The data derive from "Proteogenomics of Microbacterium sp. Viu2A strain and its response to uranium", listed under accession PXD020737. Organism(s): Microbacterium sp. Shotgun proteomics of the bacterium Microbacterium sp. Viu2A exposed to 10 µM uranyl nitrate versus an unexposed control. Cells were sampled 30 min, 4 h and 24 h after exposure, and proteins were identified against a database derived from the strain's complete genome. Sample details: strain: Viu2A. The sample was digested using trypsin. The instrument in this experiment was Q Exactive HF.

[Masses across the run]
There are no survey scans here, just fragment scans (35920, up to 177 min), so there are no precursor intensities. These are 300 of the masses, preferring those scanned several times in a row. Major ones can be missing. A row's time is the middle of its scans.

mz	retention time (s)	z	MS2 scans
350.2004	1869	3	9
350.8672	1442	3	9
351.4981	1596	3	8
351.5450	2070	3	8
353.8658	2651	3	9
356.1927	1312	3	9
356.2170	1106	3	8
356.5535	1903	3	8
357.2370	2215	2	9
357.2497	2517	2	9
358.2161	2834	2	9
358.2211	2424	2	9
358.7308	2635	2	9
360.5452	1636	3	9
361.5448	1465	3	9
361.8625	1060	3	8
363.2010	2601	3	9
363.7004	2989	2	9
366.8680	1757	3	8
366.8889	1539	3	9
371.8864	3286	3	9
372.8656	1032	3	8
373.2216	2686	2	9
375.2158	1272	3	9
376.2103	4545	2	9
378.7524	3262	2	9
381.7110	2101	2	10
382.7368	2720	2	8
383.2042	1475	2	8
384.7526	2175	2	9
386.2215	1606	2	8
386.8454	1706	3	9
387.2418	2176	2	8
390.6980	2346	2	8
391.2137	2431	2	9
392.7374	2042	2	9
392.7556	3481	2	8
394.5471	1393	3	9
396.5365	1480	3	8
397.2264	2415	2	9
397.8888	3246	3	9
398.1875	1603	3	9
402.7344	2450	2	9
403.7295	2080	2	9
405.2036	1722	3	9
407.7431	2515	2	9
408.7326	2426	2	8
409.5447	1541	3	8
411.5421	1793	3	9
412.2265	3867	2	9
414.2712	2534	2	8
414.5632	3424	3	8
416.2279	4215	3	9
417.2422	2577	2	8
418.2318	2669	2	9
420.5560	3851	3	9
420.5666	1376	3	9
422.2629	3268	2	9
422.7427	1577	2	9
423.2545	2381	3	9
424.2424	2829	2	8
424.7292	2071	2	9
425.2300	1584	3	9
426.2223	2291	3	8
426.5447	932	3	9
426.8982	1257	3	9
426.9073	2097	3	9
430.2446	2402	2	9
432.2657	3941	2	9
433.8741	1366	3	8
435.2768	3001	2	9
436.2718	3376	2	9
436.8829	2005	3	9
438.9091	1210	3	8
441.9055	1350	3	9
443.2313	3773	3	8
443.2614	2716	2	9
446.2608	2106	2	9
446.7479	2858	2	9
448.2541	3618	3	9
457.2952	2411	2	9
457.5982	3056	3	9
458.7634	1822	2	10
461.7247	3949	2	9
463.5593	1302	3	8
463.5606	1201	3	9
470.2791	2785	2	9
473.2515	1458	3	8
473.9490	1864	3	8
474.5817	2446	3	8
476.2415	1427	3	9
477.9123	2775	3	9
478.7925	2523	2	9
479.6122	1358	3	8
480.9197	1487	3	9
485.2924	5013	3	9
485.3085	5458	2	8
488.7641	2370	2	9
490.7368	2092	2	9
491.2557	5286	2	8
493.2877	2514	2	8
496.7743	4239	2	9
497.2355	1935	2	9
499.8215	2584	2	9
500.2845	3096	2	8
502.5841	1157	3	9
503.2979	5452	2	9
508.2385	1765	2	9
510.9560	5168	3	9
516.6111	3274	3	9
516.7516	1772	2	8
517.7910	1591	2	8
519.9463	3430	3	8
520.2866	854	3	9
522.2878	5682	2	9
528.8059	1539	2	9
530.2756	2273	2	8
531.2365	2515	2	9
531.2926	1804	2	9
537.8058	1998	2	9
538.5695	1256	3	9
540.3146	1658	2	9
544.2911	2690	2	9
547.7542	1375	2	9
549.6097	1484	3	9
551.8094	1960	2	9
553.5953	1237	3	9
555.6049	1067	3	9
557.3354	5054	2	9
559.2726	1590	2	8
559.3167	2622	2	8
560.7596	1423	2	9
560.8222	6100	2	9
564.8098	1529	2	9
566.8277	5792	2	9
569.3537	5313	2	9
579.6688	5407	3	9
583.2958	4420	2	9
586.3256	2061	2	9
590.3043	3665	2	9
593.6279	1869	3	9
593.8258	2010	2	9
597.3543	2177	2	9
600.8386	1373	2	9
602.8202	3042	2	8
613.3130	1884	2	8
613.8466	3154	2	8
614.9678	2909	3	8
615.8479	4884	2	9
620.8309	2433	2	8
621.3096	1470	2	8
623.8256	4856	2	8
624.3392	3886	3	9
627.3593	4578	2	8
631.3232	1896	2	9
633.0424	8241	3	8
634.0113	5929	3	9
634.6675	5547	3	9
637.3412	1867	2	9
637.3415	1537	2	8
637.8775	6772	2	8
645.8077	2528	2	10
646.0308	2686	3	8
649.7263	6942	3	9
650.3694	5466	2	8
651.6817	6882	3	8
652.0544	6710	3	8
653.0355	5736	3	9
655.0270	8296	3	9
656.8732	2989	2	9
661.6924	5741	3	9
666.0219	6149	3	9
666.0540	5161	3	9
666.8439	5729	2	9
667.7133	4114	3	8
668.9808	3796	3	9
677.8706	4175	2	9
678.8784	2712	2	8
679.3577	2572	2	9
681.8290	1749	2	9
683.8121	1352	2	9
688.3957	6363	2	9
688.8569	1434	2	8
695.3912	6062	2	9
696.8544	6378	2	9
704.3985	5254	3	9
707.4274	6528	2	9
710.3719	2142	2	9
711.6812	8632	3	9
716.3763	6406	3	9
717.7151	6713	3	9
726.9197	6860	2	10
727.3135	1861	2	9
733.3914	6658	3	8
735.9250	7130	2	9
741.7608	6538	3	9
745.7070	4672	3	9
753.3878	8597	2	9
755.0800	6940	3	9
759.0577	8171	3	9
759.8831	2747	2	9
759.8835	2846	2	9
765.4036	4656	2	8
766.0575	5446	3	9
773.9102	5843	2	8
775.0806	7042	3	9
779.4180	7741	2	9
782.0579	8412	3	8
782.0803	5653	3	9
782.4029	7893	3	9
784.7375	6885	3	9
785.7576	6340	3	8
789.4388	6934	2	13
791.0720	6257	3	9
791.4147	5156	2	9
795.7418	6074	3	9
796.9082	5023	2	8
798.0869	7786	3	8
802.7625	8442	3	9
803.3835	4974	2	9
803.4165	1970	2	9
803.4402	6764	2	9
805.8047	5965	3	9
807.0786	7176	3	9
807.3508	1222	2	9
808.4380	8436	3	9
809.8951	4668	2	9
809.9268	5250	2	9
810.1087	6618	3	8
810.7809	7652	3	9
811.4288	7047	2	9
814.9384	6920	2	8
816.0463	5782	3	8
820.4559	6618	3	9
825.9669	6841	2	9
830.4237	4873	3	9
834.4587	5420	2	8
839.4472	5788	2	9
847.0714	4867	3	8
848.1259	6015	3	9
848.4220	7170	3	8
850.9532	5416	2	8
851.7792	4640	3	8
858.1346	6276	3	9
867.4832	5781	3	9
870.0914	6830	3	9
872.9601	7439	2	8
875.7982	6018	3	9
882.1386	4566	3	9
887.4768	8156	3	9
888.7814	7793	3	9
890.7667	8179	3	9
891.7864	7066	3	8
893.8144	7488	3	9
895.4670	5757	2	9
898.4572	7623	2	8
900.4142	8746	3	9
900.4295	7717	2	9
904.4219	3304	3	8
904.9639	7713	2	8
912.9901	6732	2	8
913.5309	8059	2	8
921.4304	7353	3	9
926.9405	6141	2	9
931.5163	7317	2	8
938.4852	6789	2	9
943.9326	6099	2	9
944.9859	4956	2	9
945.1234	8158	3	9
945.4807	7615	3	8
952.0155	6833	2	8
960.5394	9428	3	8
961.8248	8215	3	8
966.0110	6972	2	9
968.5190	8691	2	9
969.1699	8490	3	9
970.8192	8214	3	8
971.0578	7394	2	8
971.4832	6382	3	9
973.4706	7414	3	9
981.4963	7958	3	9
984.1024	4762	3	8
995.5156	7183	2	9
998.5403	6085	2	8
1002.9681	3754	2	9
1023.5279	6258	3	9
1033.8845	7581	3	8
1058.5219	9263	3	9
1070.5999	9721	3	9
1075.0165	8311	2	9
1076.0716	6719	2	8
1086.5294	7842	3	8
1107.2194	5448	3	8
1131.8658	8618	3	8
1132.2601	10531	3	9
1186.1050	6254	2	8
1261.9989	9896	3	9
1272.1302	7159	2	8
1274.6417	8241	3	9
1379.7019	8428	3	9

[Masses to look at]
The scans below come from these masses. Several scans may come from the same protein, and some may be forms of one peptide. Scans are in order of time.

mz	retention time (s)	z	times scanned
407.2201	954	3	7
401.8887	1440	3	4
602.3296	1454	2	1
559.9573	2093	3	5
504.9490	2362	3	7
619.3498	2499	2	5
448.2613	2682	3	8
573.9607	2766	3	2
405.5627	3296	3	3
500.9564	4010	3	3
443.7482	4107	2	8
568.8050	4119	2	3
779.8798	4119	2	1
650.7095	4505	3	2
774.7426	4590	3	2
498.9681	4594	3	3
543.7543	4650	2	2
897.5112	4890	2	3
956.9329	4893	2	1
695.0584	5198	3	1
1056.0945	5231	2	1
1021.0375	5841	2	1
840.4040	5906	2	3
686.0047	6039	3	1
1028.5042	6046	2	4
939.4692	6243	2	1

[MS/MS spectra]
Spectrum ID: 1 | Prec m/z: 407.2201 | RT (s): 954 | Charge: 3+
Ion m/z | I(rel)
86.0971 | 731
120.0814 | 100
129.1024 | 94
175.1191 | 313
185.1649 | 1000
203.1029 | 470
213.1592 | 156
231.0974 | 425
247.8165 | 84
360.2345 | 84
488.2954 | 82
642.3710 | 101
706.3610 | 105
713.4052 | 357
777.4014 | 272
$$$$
Peptide candidates:
1. VLTEAAM[+15.9949]QGKR: very high, 99%
From: DNA-directed RNA polymerase subunit beta' (rpoC, A0A4Y4B5L0, Microbacterium maritypicum)
Annotated peaks:
- L/I immonium, 86.0971
- y1+, 175.1191
- a2+, 185.1649
- internal TE-CO, 203.1029
- b2+, 213.1592
- internal TE, 231.0974
- y3+, 360.2345
- y4+, 488.2954
- y6-CH4SO+, 642.3710
- y6+, 706.3610
- y7-CH4SO+, 713.4052
- y7+, 777.4014

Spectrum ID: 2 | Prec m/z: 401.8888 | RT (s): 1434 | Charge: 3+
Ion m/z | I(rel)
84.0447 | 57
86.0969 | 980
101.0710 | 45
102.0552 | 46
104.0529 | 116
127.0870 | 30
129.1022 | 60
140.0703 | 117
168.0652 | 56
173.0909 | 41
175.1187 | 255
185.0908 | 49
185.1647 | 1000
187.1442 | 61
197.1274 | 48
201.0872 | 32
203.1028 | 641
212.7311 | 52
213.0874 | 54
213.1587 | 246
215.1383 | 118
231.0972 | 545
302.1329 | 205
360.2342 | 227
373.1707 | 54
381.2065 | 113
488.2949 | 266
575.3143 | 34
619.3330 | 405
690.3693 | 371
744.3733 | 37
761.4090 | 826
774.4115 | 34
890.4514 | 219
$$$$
Against scan 1, this peptide measures about 15.99 Da lighter. Recurring here: scan 1's b2+, y1+, y3+ and y4+. Moved by the same mass: scan 1's y6+ to 690.3693, y7+ to 761.4090.
Peptide candidates:
1. VLTEAAMQGKR: very high, 99%
From: DNA-directed RNA polymerase subunit beta' (rpoC, A0A4Y4B5L0, Microbacterium maritypicum)
Annotated peaks:
- E-H2O immonium, 84.0447
- L/I immonium, 86.0969
- Q immonium, 101.0710
- E immonium, 102.0552
- M immonium, 104.0529
- internal EA-CO, 173.0909
- y1+, 175.1187
- a2+, 185.1647
- internal LT-CO, 187.1442
- internal LT-H2O, 197.1274
- internal EA, 201.0872
- internal TE-CO, 203.1028
- internal TE-H2O, 213.0874
- b2+, 213.1587
- internal LT, 215.1383
- internal TE, 231.0972
- internal TEA, 302.1329
- y3+, 360.2342
- internal TEAA, 373.1707
- y7++, 381.2065
- y4+, 488.2949
- y5+, 619.3330
- y6+, 690.3693
- y7-NH3+, 744.3733
- y7+, 761.4090
- y8+, 890.4514

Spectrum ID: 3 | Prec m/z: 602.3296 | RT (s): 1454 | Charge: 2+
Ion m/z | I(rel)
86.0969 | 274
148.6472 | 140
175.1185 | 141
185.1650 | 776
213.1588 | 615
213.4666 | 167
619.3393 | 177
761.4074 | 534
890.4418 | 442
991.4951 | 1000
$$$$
The same neutral mass as scan 2, in a different charge state and at about the same time. The peaks in common include scan 2's b2+, y1+, y5+, y7+ and y8+.
Peptide candidates:
1. VLTEAAMQGKR: very high, 99%
From: DNA-directed RNA polymerase subunit beta' (rpoC, A0A4Y4B5L0, Microbacterium maritypicum)
Annotated peaks:
- L/I immonium, 86.0969
- y1+, 175.1185
- a2+, 185.1650
- b2+, 213.1588
- y5+, 619.3393
- y7+, 761.4074
- y8+, 890.4418
- y9+, 991.4951

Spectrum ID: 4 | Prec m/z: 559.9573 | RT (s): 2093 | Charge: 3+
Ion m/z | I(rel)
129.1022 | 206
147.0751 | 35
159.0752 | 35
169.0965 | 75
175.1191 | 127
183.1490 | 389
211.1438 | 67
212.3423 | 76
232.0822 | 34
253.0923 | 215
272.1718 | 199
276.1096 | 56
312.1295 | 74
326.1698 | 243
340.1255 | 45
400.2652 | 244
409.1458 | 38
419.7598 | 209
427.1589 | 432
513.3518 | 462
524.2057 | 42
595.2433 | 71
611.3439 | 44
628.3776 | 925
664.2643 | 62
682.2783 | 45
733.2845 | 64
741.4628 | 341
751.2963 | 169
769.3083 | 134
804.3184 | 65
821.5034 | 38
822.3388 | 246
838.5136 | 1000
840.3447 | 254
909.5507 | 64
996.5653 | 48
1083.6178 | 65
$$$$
Peptide candidates:
1. SSHDPASSAPIDIKPR: very high, 99%
From: Dihydroxy-acid dehydratase (ilvD, A0AAD3X7C0, Microbacterium maritypicum)
Annotated peaks:
- a2+, 147.0751
- internal AS, 159.0752
- internal PA, 169.0965
- y1+, 175.1191
- internal PI-CO, 183.1490
- internal PI, 211.1438
- internal HD, 253.0923
- y2+, 272.1718
- b3+, 312.1295
- internal PID, 326.1698
- internal SHD, 340.1255
- y3+, 400.2652
- b4-H2O+, 409.1458
- y7++, 419.7598
- b4+, 427.1589
- y4+, 513.3518
- b5+, 524.2057
- b6+, 595.2433
- y5-NH3+, 611.3439
- y5+, 628.3776
- b7-H2O+, 664.2643
- b7+, 682.2783
- y6+, 741.4628
- b8-H2O+, 751.2963
- b8+, 769.3083
- b9-H2O+, 822.3388
- y7+, 838.5136
- b9+, 840.3447
- y8+, 909.5507
- y10+, 1083.6178

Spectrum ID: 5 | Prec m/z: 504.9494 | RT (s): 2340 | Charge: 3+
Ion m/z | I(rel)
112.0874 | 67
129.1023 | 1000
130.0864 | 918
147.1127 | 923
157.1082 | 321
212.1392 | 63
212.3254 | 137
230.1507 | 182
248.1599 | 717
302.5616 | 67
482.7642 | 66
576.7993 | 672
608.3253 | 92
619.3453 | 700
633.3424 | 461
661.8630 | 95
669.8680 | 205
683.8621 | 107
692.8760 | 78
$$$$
Peptide candidates:
1. RPASGRPELMGITK: high, 90%
From: DNA-directed RNA polymerase subunit beta' (rpoC, A0A4Y4B5L0, Microbacterium maritypicum)
Annotated peaks:
- R-NH3 immonium, 112.0874
- y1-H2O+, 129.1023
- y1-NH3+, 130.0864
- y1+, 147.1127
- y2-H2O+, 230.1507
- y2+, 248.1599
- b9++, 482.7642
- b11++, 576.7993
- b6-NH3+, 608.3253
- b12++, 633.3424
- y13-H2O++, 669.8680
- b13++, 683.8621

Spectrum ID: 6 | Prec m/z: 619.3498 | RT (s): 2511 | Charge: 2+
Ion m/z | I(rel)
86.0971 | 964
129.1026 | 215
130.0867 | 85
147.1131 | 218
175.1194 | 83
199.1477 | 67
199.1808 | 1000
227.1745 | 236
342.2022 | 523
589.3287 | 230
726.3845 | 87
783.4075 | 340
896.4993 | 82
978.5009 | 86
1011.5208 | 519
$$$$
Peptide candidates:
1. LIDLGHSQNIK: very high, 99%
From: DNA-directed RNA polymerase subunit beta' (rpoC, A0A4Y4B5L0, Microbacterium maritypicum)
Annotated peaks:
- L/I immonium, 86.0971
- y1-H2O+, 129.1026
- y1-NH3+, 130.0867
- y1+, 147.1131
- a2+, 199.1808
- b2+, 227.1745
- b3+, 342.2022
- y5+, 589.3287
- y6+, 726.3845
- y7+, 783.4075
- y8+, 896.4993
- b9+, 978.5009
- y9+, 1011.5208

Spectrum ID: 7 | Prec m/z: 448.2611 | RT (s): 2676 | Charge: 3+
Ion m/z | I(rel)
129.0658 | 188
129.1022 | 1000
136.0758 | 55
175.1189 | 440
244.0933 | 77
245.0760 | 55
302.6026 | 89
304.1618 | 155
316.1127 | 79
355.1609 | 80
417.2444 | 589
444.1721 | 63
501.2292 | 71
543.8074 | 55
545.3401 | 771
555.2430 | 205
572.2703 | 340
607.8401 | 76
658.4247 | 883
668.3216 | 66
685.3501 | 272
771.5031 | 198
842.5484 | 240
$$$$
Peptide candidates:
1. KGADEAILKLER: very high, 99%
From: DNA-directed RNA polymerase subunit beta' (rpoC, A0A4Y4B5L0, Microbacterium maritypicum)
Annotated peaks:
- internal GA, 129.0658
- y1+, 175.1189
- internal GAD, 244.0933
- internal DE, 245.0760
- y2+, 304.1618
- internal ADE, 316.1127
- b4-NH3+, 355.1609
- y3+, 417.2444
- b5+, 501.2292
- y9++, 543.8074
- y4+, 545.3401
- b6-NH3+, 555.2430
- b6+, 572.2703
- y11++, 607.8401
- y5+, 658.4247
- b7-NH3+, 668.3216
- b7+, 685.3501
- y6+, 771.5031
- y7+, 842.5484

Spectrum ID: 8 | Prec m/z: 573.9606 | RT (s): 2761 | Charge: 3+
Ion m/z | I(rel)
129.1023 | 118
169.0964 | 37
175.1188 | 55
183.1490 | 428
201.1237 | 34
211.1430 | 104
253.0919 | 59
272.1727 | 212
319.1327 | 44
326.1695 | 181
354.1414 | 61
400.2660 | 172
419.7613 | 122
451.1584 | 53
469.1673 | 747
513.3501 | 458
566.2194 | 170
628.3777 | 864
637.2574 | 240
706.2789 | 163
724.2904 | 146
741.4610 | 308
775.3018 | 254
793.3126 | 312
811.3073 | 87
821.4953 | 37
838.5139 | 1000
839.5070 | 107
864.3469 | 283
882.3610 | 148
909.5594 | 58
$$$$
Compared with scan 4, the neutral mass is about 42.01 Da heavier. Shared peaks include that scan's y2+, y3+, y4+, y5+, y6+, y7+, y7++ and y8+. Moved by the same mass: scan 4's b3+ to 354.1414, b4+ to 469.1673, b5+ to 566.2194, b6+ to 637.2574, b7+ to 724.2904.
Peptide candidates:
1. [+42.0106]-SSHDPASSAPIDIKPR: very high, 99%
From: Dihydroxy-acid dehydratase (ilvD, A0AAD3X7C0, Microbacterium maritypicum)
Annotated peaks:
- internal PA, 169.0964
- y1+, 175.1188
- internal PI-CO, 183.1490
- internal PI, 211.1430
- internal HD, 253.0919
- y2+, 272.1727
- b6++, 319.1327
- internal PID, 326.1695
- b3+, 354.1414
- y3+, 400.2660
- y7++, 419.7613
- b4-H2O+, 451.1584
- b4+, 469.1673
- y4+, 513.3501
- b5+, 566.2194
- y5+, 628.3777
- b6+, 637.2574
- b7-H2O+, 706.2789
- b7+, 724.2904
- y6+, 741.4610
- b8-H2O+, 793.3126
- y7-NH3+, 821.4953
- y7+, 838.5139
- b9-H2O+, 864.3469
- b9+, 882.3610
- y8+, 909.5594

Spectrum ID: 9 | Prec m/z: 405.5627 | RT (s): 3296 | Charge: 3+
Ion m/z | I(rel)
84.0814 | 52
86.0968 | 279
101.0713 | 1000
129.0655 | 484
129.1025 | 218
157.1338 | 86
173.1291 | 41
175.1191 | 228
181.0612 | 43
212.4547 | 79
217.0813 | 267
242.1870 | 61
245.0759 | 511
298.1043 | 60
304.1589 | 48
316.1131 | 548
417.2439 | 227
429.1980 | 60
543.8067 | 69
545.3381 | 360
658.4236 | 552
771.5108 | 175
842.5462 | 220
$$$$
Relative to scan 7, this peptide measures about 128.10 Da lighter. Recurring here: scan 7's y1+, y2+, y3+, y4+, y5+, y6+, y7+ and y9++.
Peptide candidates:
1. GADEAILKLER: very high, 99%
From: DNA-directed RNA polymerase subunit beta' (rpoC, A0A4Y4B5L0, Microbacterium maritypicum)
Annotated peaks:
- K-NH3 immonium, 84.0814
- L/I immonium, 86.0968
- a2+, 101.0713
- b2+, 129.0655
- y1+, 175.1191
- internal DE-CO, 217.0813
- internal LK, 242.1870
- internal DE, 245.0759
- internal ADE-H2O, 298.1043
- y2+, 304.1589
- internal ADE, 316.1131
- y3+, 417.2439
- internal DEAI, 429.1980
- y9++, 543.8067
- y4+, 545.3381
- y5+, 658.4236
- y6+, 771.5108
- y7+, 842.5462

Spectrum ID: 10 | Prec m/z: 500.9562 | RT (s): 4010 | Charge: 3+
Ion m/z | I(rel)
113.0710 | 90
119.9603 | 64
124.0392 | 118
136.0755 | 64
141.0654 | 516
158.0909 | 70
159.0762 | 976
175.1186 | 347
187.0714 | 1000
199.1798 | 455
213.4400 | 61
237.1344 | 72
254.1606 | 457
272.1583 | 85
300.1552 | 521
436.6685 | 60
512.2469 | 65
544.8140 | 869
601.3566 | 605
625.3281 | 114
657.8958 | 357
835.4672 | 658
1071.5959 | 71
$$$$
Peptide candidates:
1. GEIIPRPIISSYR: very high, 99%
From: DNA-directed RNA polymerase subunit beta' (rpoC, A0A4Y4B5L0, Microbacterium maritypicum)
Annotated peaks:
- Y immonium, 136.0755
- y1-NH3+, 158.0909
- a2+, 159.0762
- y1+, 175.1186
- b2+, 187.0714
- internal PR, 254.1606
- a3+, 272.1583
- b3+, 300.1552
- y4+, 512.2469
- y9++, 544.8140
- y10++, 601.3566
- y5+, 625.3281
- y11++, 657.8958
- y7+, 835.4672
- y9-NH3+, 1071.5959

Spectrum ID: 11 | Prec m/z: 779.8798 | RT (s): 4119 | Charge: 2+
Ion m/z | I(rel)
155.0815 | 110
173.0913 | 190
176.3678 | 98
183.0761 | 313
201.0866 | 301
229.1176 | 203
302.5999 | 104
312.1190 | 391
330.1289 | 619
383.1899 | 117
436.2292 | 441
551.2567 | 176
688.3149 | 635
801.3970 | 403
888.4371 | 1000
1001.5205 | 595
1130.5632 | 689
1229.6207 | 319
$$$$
Peptide candidates:
1. EAEVELSLHDFNR: very high, 99%
From: Dihydroxy-acid dehydratase (ilvD, A0AAD3X7C0, Microbacterium maritypicum)
Annotated peaks:
- a2+, 173.0913
- b2-H2O+, 183.0761
- b2+, 201.0866
- internal EV, 229.1176
- b3-H2O+, 312.1190
- b3+, 330.1289
- y3+, 436.2292
- y4+, 551.2567
- y5+, 688.3149
- y6+, 801.3970
- y7+, 888.4371
- y8+, 1001.5205
- y9+, 1130.5632
- y10+, 1229.6207

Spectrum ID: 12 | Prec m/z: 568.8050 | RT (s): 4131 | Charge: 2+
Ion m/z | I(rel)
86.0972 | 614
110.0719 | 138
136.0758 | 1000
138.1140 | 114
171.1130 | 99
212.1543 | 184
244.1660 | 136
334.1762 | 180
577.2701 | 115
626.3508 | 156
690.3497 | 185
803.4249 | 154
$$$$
Peptide candidates:
1. LGYLLDM[+15.9949]APK: very high, 99%
From: DNA-directed RNA polymerase subunit beta' (rpoC, A0A4Y4B5L0, Microbacterium maritypicum)
Annotated peaks:
- L/I immonium, 86.0972
- Y immonium, 136.0758
- b2+, 171.1130
- y2+, 244.1660
- b3+, 334.1762
- y5+, 577.2701
- y6-CH4SO+, 626.3508
- y6+, 690.3497

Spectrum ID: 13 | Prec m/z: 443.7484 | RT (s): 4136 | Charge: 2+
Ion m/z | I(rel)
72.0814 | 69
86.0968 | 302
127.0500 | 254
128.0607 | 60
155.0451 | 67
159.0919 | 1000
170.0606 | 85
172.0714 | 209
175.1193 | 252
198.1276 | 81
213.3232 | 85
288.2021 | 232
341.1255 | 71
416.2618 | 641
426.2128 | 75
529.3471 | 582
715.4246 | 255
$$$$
Peptide candidates:
1. GNWLQIR: very high, 99%
From: DNA-directed RNA polymerase subunit beta' (rpoC, A0A4Y4B5L0, Microbacterium maritypicum)
Annotated peaks:
- L/I immonium, 86.0968
- b2-NH3+, 155.0451
- W immonium, 159.0919
- b2+, 172.0714
- y1+, 175.1193
- y2+, 288.2021
- b3-NH3+, 341.1255
- y3+, 416.2618
- y4+, 529.3471
- y5+, 715.4246

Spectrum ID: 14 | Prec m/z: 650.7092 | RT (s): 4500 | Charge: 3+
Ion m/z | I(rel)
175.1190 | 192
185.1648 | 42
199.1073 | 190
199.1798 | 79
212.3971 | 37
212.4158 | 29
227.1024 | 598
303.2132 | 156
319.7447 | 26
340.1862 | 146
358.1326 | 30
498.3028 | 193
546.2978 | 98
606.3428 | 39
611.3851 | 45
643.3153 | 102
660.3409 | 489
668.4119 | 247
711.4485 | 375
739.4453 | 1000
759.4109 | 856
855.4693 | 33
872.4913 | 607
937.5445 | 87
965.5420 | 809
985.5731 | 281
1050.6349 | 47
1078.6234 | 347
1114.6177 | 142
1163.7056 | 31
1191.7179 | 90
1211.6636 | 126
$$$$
Peptide candidates:
1. RLIDLGAPEIIVNNEKR: very high, 99%
From: DNA-directed RNA polymerase subunit beta' (rpoC, A0A4Y4B5L0, Microbacterium maritypicum)
Annotated peaks:
- y1+, 175.1190
- internal PE-CO, 199.1073
- internal PE, 227.1024
- y2+, 303.2132
- internal PEI, 340.1862
- internal NNE, 358.1326
- b4+, 498.3028
- y4+, 546.2978
- y10++, 606.3428
- b5+, 611.3851
- y5-NH3+, 643.3153
- y5+, 660.3409
- b6+, 668.4119
- a7+, 711.4485
- b7+, 739.4453
- y6+, 759.4109
- y7-NH3+, 855.4693
- y7+, 872.4913
- a9+, 937.5445
- b9+, 965.5420
- y8+, 985.5731
- a10+, 1050.6349
- b10+, 1078.6234
- y9+, 1114.6177
- a11+, 1163.7056
- b11+, 1191.7179
- y10+, 1211.6636

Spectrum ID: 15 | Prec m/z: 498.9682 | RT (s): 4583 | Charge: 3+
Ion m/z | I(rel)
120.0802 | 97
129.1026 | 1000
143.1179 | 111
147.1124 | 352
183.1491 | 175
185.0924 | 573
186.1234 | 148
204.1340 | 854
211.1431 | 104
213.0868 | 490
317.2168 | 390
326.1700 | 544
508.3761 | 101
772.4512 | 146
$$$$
Peptide candidates:
1. DPLVGLKENVIIGK: high, 90%
From: DNA-directed RNA polymerase subunit beta' (rpoC, A0A4Y4B5L0, Microbacterium maritypicum)
Annotated peaks:
- y1-H2O+, 129.1026
- y1+, 147.1124
- internal PL-CO, 183.1491
- a2+, 185.0924
- y2-H2O+, 186.1234
- y2+, 204.1340
- internal PL, 211.1431
- b2+, 213.0868
- y3+, 317.2168
- b3+, 326.1700
- y7+, 772.4512

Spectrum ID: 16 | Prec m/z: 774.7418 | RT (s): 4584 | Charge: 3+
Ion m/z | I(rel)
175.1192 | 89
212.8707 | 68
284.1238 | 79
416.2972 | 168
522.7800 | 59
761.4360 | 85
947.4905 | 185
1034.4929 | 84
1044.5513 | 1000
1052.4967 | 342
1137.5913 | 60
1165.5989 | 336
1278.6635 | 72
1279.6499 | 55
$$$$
Peptide candidates:
1. VTVVDHADTNLLPGEMVDLKR: high, 90%
From: DNA-directed RNA polymerase subunit beta' (rpoC, A0A4Y4B5L0, Microbacterium maritypicum)
Annotated peaks:
- y1+, 175.1192
- internal PGE, 284.1238
- y3+, 416.2972
- y9++, 522.7800
- y6+, 761.4360
- y8+, 947.4905
- b10-H2O+, 1034.4929
- y9+, 1044.5513
- b10+, 1052.4967
- a11+, 1137.5913
- b11+, 1165.5989
- b12+, 1278.6635

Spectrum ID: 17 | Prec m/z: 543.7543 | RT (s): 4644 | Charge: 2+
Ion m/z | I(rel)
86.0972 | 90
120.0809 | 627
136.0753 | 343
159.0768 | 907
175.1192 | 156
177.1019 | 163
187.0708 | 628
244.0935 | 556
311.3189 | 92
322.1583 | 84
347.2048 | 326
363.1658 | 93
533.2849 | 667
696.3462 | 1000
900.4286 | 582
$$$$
Peptide candidates:
1. DAGFYWATR: very high, 99%
From: DNA-directed RNA polymerase subunit beta' (rpoC, A0A4Y4B5L0, Microbacterium maritypicum)
Annotated peaks:
- F immonium, 120.0809
- Y immonium, 136.0753
- a2+, 159.0768
- y1+, 175.1192
- b2+, 187.0708
- b3+, 244.0935
- y3+, 347.2048
- y4+, 533.2849
- y5+, 696.3462
- y7+, 900.4286

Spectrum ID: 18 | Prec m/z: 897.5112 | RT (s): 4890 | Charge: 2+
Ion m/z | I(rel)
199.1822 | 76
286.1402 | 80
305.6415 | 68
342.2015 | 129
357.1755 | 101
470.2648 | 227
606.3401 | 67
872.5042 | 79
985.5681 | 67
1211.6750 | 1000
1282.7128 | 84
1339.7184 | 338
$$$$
Relative to scan 14, this peptide measures about 156.10 Da lighter. Recurring here: scan 14's y7+, y8+, y10+ and y10++. Moved by the same mass: that scan's b4+ to 342.2015 (b3+ here).
Peptide candidates:
1. LIDLGAPEIIVNNEKR: high, 90%
From: DNA-directed RNA polymerase subunit beta' (rpoC, A0A4Y4B5L0, Microbacterium maritypicum)
Annotated peaks:
- a2+, 199.1822
- internal DLG, 286.1402
- b3+, 342.2015
- internal DLGA, 357.1755
- y10++, 606.3401
- y7+, 872.5042
- y8+, 985.5681
- y10+, 1211.6750
- y11+, 1282.7128
- y12+, 1339.7184

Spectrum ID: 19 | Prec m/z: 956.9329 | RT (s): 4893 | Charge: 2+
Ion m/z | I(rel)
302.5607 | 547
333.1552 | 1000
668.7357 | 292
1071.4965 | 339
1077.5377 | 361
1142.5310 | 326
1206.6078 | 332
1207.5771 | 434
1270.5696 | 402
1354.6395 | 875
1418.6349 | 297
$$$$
Peptide candidates:
1. FGQYFEAYM[+15.9949]GAESIQR: low, 60%
2. another sequence or form: low, 40%
From: DNA-directed RNA polymerase subunit beta' (rpoC, A0A4Y4B5L0, Microbacterium maritypicum), if the peptide is right
Annotated peaks:
- b3+, 333.1552
- y10-CH4SO+, 1077.5377
- y11+, 1270.5696

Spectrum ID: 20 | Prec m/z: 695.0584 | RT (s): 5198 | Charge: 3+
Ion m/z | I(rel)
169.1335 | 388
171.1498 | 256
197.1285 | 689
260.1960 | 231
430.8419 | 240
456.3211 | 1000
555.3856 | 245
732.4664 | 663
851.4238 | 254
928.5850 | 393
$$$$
Peptide candidates:
1. KVILTPDSGDEPVIYPVLK: high, 90%
From: DNA-directed RNA polymerase subunit beta' (rpoC, A0A4Y4B5L0, Microbacterium maritypicum)
Annotated peaks:
- internal PV-CO, 169.1335
- internal PV, 197.1285
- y2+, 260.1960
- y4+, 456.3211
- b5+, 555.3856
- y6+, 732.4664
- y8+, 928.5850

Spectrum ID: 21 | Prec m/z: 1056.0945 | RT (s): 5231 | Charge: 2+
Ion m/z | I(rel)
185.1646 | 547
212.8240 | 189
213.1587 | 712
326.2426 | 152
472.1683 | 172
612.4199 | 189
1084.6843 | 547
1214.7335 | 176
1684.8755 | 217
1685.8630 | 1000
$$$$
Peptide candidates:
1. VILTPDSGDEPVIYPVLKR: high, 90%
From: DNA-directed RNA polymerase subunit beta' (rpoC, A0A4Y4B5L0, Microbacterium maritypicum)
Annotated peaks:
- a2+, 185.1646
- b2+, 213.1587
- b3+, 326.2426
- internal PDSGD, 472.1683
- y5+, 612.4199
- y9+, 1084.6843
- y15+, 1684.8755

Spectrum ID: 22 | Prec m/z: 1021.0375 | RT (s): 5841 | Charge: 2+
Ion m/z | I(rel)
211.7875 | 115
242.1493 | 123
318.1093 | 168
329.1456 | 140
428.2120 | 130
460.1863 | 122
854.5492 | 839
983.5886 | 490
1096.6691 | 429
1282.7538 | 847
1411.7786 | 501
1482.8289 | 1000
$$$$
Peptide candidates:
1. AAMDAVAEGEIEPGTVIVIR: high, 90%
From: Dihydroxy-acid dehydratase (ilvD, A0AAD3X7C0, Microbacterium maritypicum)
Annotated peaks:
- internal AVA, 242.1493
- internal AMD, 318.1093
- b5+, 460.1863
- y8+, 854.5492
- y9+, 983.5886
- y10+, 1096.6691
- y12+, 1282.7538
- y13+, 1411.7786
- y14+, 1482.8289

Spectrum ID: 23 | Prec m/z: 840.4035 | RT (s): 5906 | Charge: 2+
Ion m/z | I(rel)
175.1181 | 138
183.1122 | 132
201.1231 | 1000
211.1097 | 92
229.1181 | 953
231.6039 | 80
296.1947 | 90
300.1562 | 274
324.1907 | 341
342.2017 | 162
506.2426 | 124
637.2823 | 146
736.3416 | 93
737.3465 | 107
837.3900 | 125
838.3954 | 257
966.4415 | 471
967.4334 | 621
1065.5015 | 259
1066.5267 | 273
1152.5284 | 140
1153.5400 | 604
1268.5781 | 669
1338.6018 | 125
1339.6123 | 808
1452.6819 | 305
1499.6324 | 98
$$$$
Peptide candidates:
1. EVIADSVETVMMAER: very high, 99%
From: Dihydroxy-acid dehydratase (ilvD, A0AAD3X7C0, Microbacterium maritypicum)
Annotated peaks:
- y1+, 175.1181
- a2+, 201.1231
- b2-H2O+, 211.1097
- b2+, 229.1181
- internal IAD, 300.1562
- b3-H2O+, 324.1907
- b3+, 342.2017
- y4+, 506.2426
- y5+, 637.2823
- y6+, 736.3416
- y7+, 837.3900
- y8+, 966.4415
- y9+, 1065.5015
- y10+, 1152.5284
- y12+, 1338.6018

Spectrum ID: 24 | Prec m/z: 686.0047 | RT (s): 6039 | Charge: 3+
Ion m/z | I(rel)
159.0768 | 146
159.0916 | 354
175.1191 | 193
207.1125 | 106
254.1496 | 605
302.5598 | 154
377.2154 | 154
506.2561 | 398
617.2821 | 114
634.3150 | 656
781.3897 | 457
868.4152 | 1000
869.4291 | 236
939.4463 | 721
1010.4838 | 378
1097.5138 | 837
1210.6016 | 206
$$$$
Peptide candidates:
1. ASLATESWLSAASFQETTR: very high, 99%
From: DNA-directed RNA polymerase subunit beta' (rpoC, A0A4Y4B5L0, Microbacterium maritypicum)
Annotated peaks:
- b2+, 159.0768
- W immonium, 159.0916
- y1+, 175.1191
- b3-H2O+, 254.1496
- y3+, 377.2154
- y4+, 506.2561
- y5-NH3+, 617.2821
- y5+, 634.3150
- y6+, 781.3897
- y7+, 868.4152
- y8+, 939.4463
- y9+, 1010.4838
- y10+, 1097.5138
- y11+, 1210.6016

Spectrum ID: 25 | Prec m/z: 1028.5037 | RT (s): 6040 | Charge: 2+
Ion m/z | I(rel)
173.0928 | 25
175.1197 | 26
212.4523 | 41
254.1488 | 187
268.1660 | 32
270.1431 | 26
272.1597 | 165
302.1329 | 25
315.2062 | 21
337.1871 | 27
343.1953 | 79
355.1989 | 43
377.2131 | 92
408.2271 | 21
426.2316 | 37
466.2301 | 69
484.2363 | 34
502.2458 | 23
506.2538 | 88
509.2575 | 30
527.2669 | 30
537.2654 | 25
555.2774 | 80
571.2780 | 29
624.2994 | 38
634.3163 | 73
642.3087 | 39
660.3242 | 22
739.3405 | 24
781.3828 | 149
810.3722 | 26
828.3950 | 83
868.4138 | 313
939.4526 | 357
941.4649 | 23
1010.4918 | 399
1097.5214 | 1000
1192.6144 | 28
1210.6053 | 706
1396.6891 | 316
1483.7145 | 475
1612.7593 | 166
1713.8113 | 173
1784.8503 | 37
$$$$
Same neutral mass as scan 24, at another charge and at about the same time. The peaks in common include scan 24's y4+, y5+, y6+, y7+, y8+, y9+, y10+ and y11+.
Peptide candidates:
1. ASLATESWLSAASFQETTR: very high, 99%
From: DNA-directed RNA polymerase subunit beta' (rpoC, A0A4Y4B5L0, Microbacterium maritypicum)
Annotated peaks:
- internal AT, 173.0928
- y1+, 175.1197
- b3-H2O+, 254.1488
- b3+, 272.1597
- internal ATE, 302.1329
- b4+, 343.1953
- y3+, 377.2131
- b5-H2O+, 426.2316
- y4+, 506.2538
- b6-H2O+, 555.2774
- y5+, 634.3163
- b7-H2O+, 642.3087
- b7+, 660.3242
- y6+, 781.3828
- b8-H2O+, 828.3950
- y7+, 868.4138
- y8+, 939.4526
- b9-H2O+, 941.4649
- y9+, 1010.4918
- y10+, 1097.5214
- y11+, 1210.6053
- y12+, 1396.6891
- y13+, 1483.7145
- y14+, 1612.7593
- y15+, 1713.8113
- y16+, 1784.8503

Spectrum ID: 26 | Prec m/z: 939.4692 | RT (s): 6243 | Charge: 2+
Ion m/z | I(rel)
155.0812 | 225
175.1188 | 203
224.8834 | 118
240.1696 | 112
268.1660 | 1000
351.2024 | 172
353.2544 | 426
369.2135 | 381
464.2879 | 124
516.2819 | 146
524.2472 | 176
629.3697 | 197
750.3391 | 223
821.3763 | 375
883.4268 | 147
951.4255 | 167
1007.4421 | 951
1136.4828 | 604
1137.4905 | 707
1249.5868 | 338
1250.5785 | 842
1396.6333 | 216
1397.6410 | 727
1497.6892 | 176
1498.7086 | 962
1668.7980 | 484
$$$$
Peptide candidates:
1. IPGLTFLEGEAPEGYER: very high, 99%
From: DNA-directed RNA polymerase subunit beta' (rpoC, A0A4Y4B5L0, Microbacterium maritypicum)
Annotated peaks:
- internal PG, 155.0812
- y1+, 175.1188
- a3+, 240.1696
- b3+, 268.1660
- internal PGLT, 369.2135
- b5-H2O+, 464.2879
- internal PGLTF, 516.2819
- y4+, 524.2472
- b6+, 629.3697
- y6+, 750.3391
- y7+, 821.3763
- y9+, 1007.4421
- y10+, 1136.4828
- y10+ isotope, 1137.4905
- y11+, 1249.5868
- y12+, 1396.6333
- y13+, 1497.6892

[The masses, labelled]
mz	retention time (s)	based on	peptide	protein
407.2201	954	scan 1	VLTEAAM[+15.9949]QGKR	rpoC
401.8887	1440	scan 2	VLTEAAMQGKR	rpoC
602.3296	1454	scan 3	VLTEAAMQGKR	rpoC
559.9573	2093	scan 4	SSHDPASSAPIDIKPR	ilvD
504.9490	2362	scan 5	RPASGRPELMGITK	rpoC
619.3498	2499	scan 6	LIDLGHSQNIK	rpoC
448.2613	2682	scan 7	KGADEAILKLER	rpoC
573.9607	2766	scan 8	[+42.0106]-SSHDPASSAPIDIKPR	ilvD
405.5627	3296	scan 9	GADEAILKLER	rpoC
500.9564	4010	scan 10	GEIIPRPIISSYR	rpoC
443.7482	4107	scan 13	GNWLQIR	rpoC
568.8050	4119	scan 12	LGYLLDM[+15.9949]APK	rpoC
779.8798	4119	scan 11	EAEVELSLHDFNR	ilvD
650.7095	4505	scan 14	RLIDLGAPEIIVNNEKR	rpoC
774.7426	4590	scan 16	VTVVDHADTNLLPGEMVDLKR	rpoC
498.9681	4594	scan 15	DPLVGLKENVIIGK	rpoC
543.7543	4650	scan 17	DAGFYWATR	rpoC
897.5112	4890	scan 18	LIDLGAPEIIVNNEKR	rpoC
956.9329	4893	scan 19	FGQYFEAYM[+15.9949]GAESIQR (uncertain)	rpoC, if the peptide is right
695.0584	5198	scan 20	KVILTPDSGDEPVIYPVLK	rpoC
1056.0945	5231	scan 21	VILTPDSGDEPVIYPVLKR	rpoC
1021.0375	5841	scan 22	AAMDAVAEGEIEPGTVIVIR	ilvD
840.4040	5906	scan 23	EVIADSVETVMMAER	ilvD
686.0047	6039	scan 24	ASLATESWLSAASFQETTR	rpoC
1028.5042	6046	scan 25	ASLATESWLSAASFQETTR	rpoC
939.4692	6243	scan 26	IPGLTFLEGEAPEGYER	rpoC

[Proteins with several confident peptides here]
- Scans 1, 2, 3, 5, 6, 7, 9, 10, 12, 13, 14, 15, 16, 17, 18, 20, 21, 24, 25 and 26: 17 peptides of DNA-directed RNA polymerase subunit beta' (rpoC, A0A4Y4B5L0, Microbacterium maritypicum). These scans cover residues 114-123, 210-221, 356-372, 460-470, 627-643, 701-709, 792-798, 812-824, 1048-1067, 1138-1158 and 1172-1229 of its 1291 residues. Scan 19 may belong here too.
- Scans 4, 8, 11, 22 and 23: 4 peptides of Dihydroxy-acid dehydratase (ilvD, A0AAD3X7C0, Microbacterium maritypicum). These scans cover residues 2-17, 110-124, 300-312 and 431-450 of its 572 residues.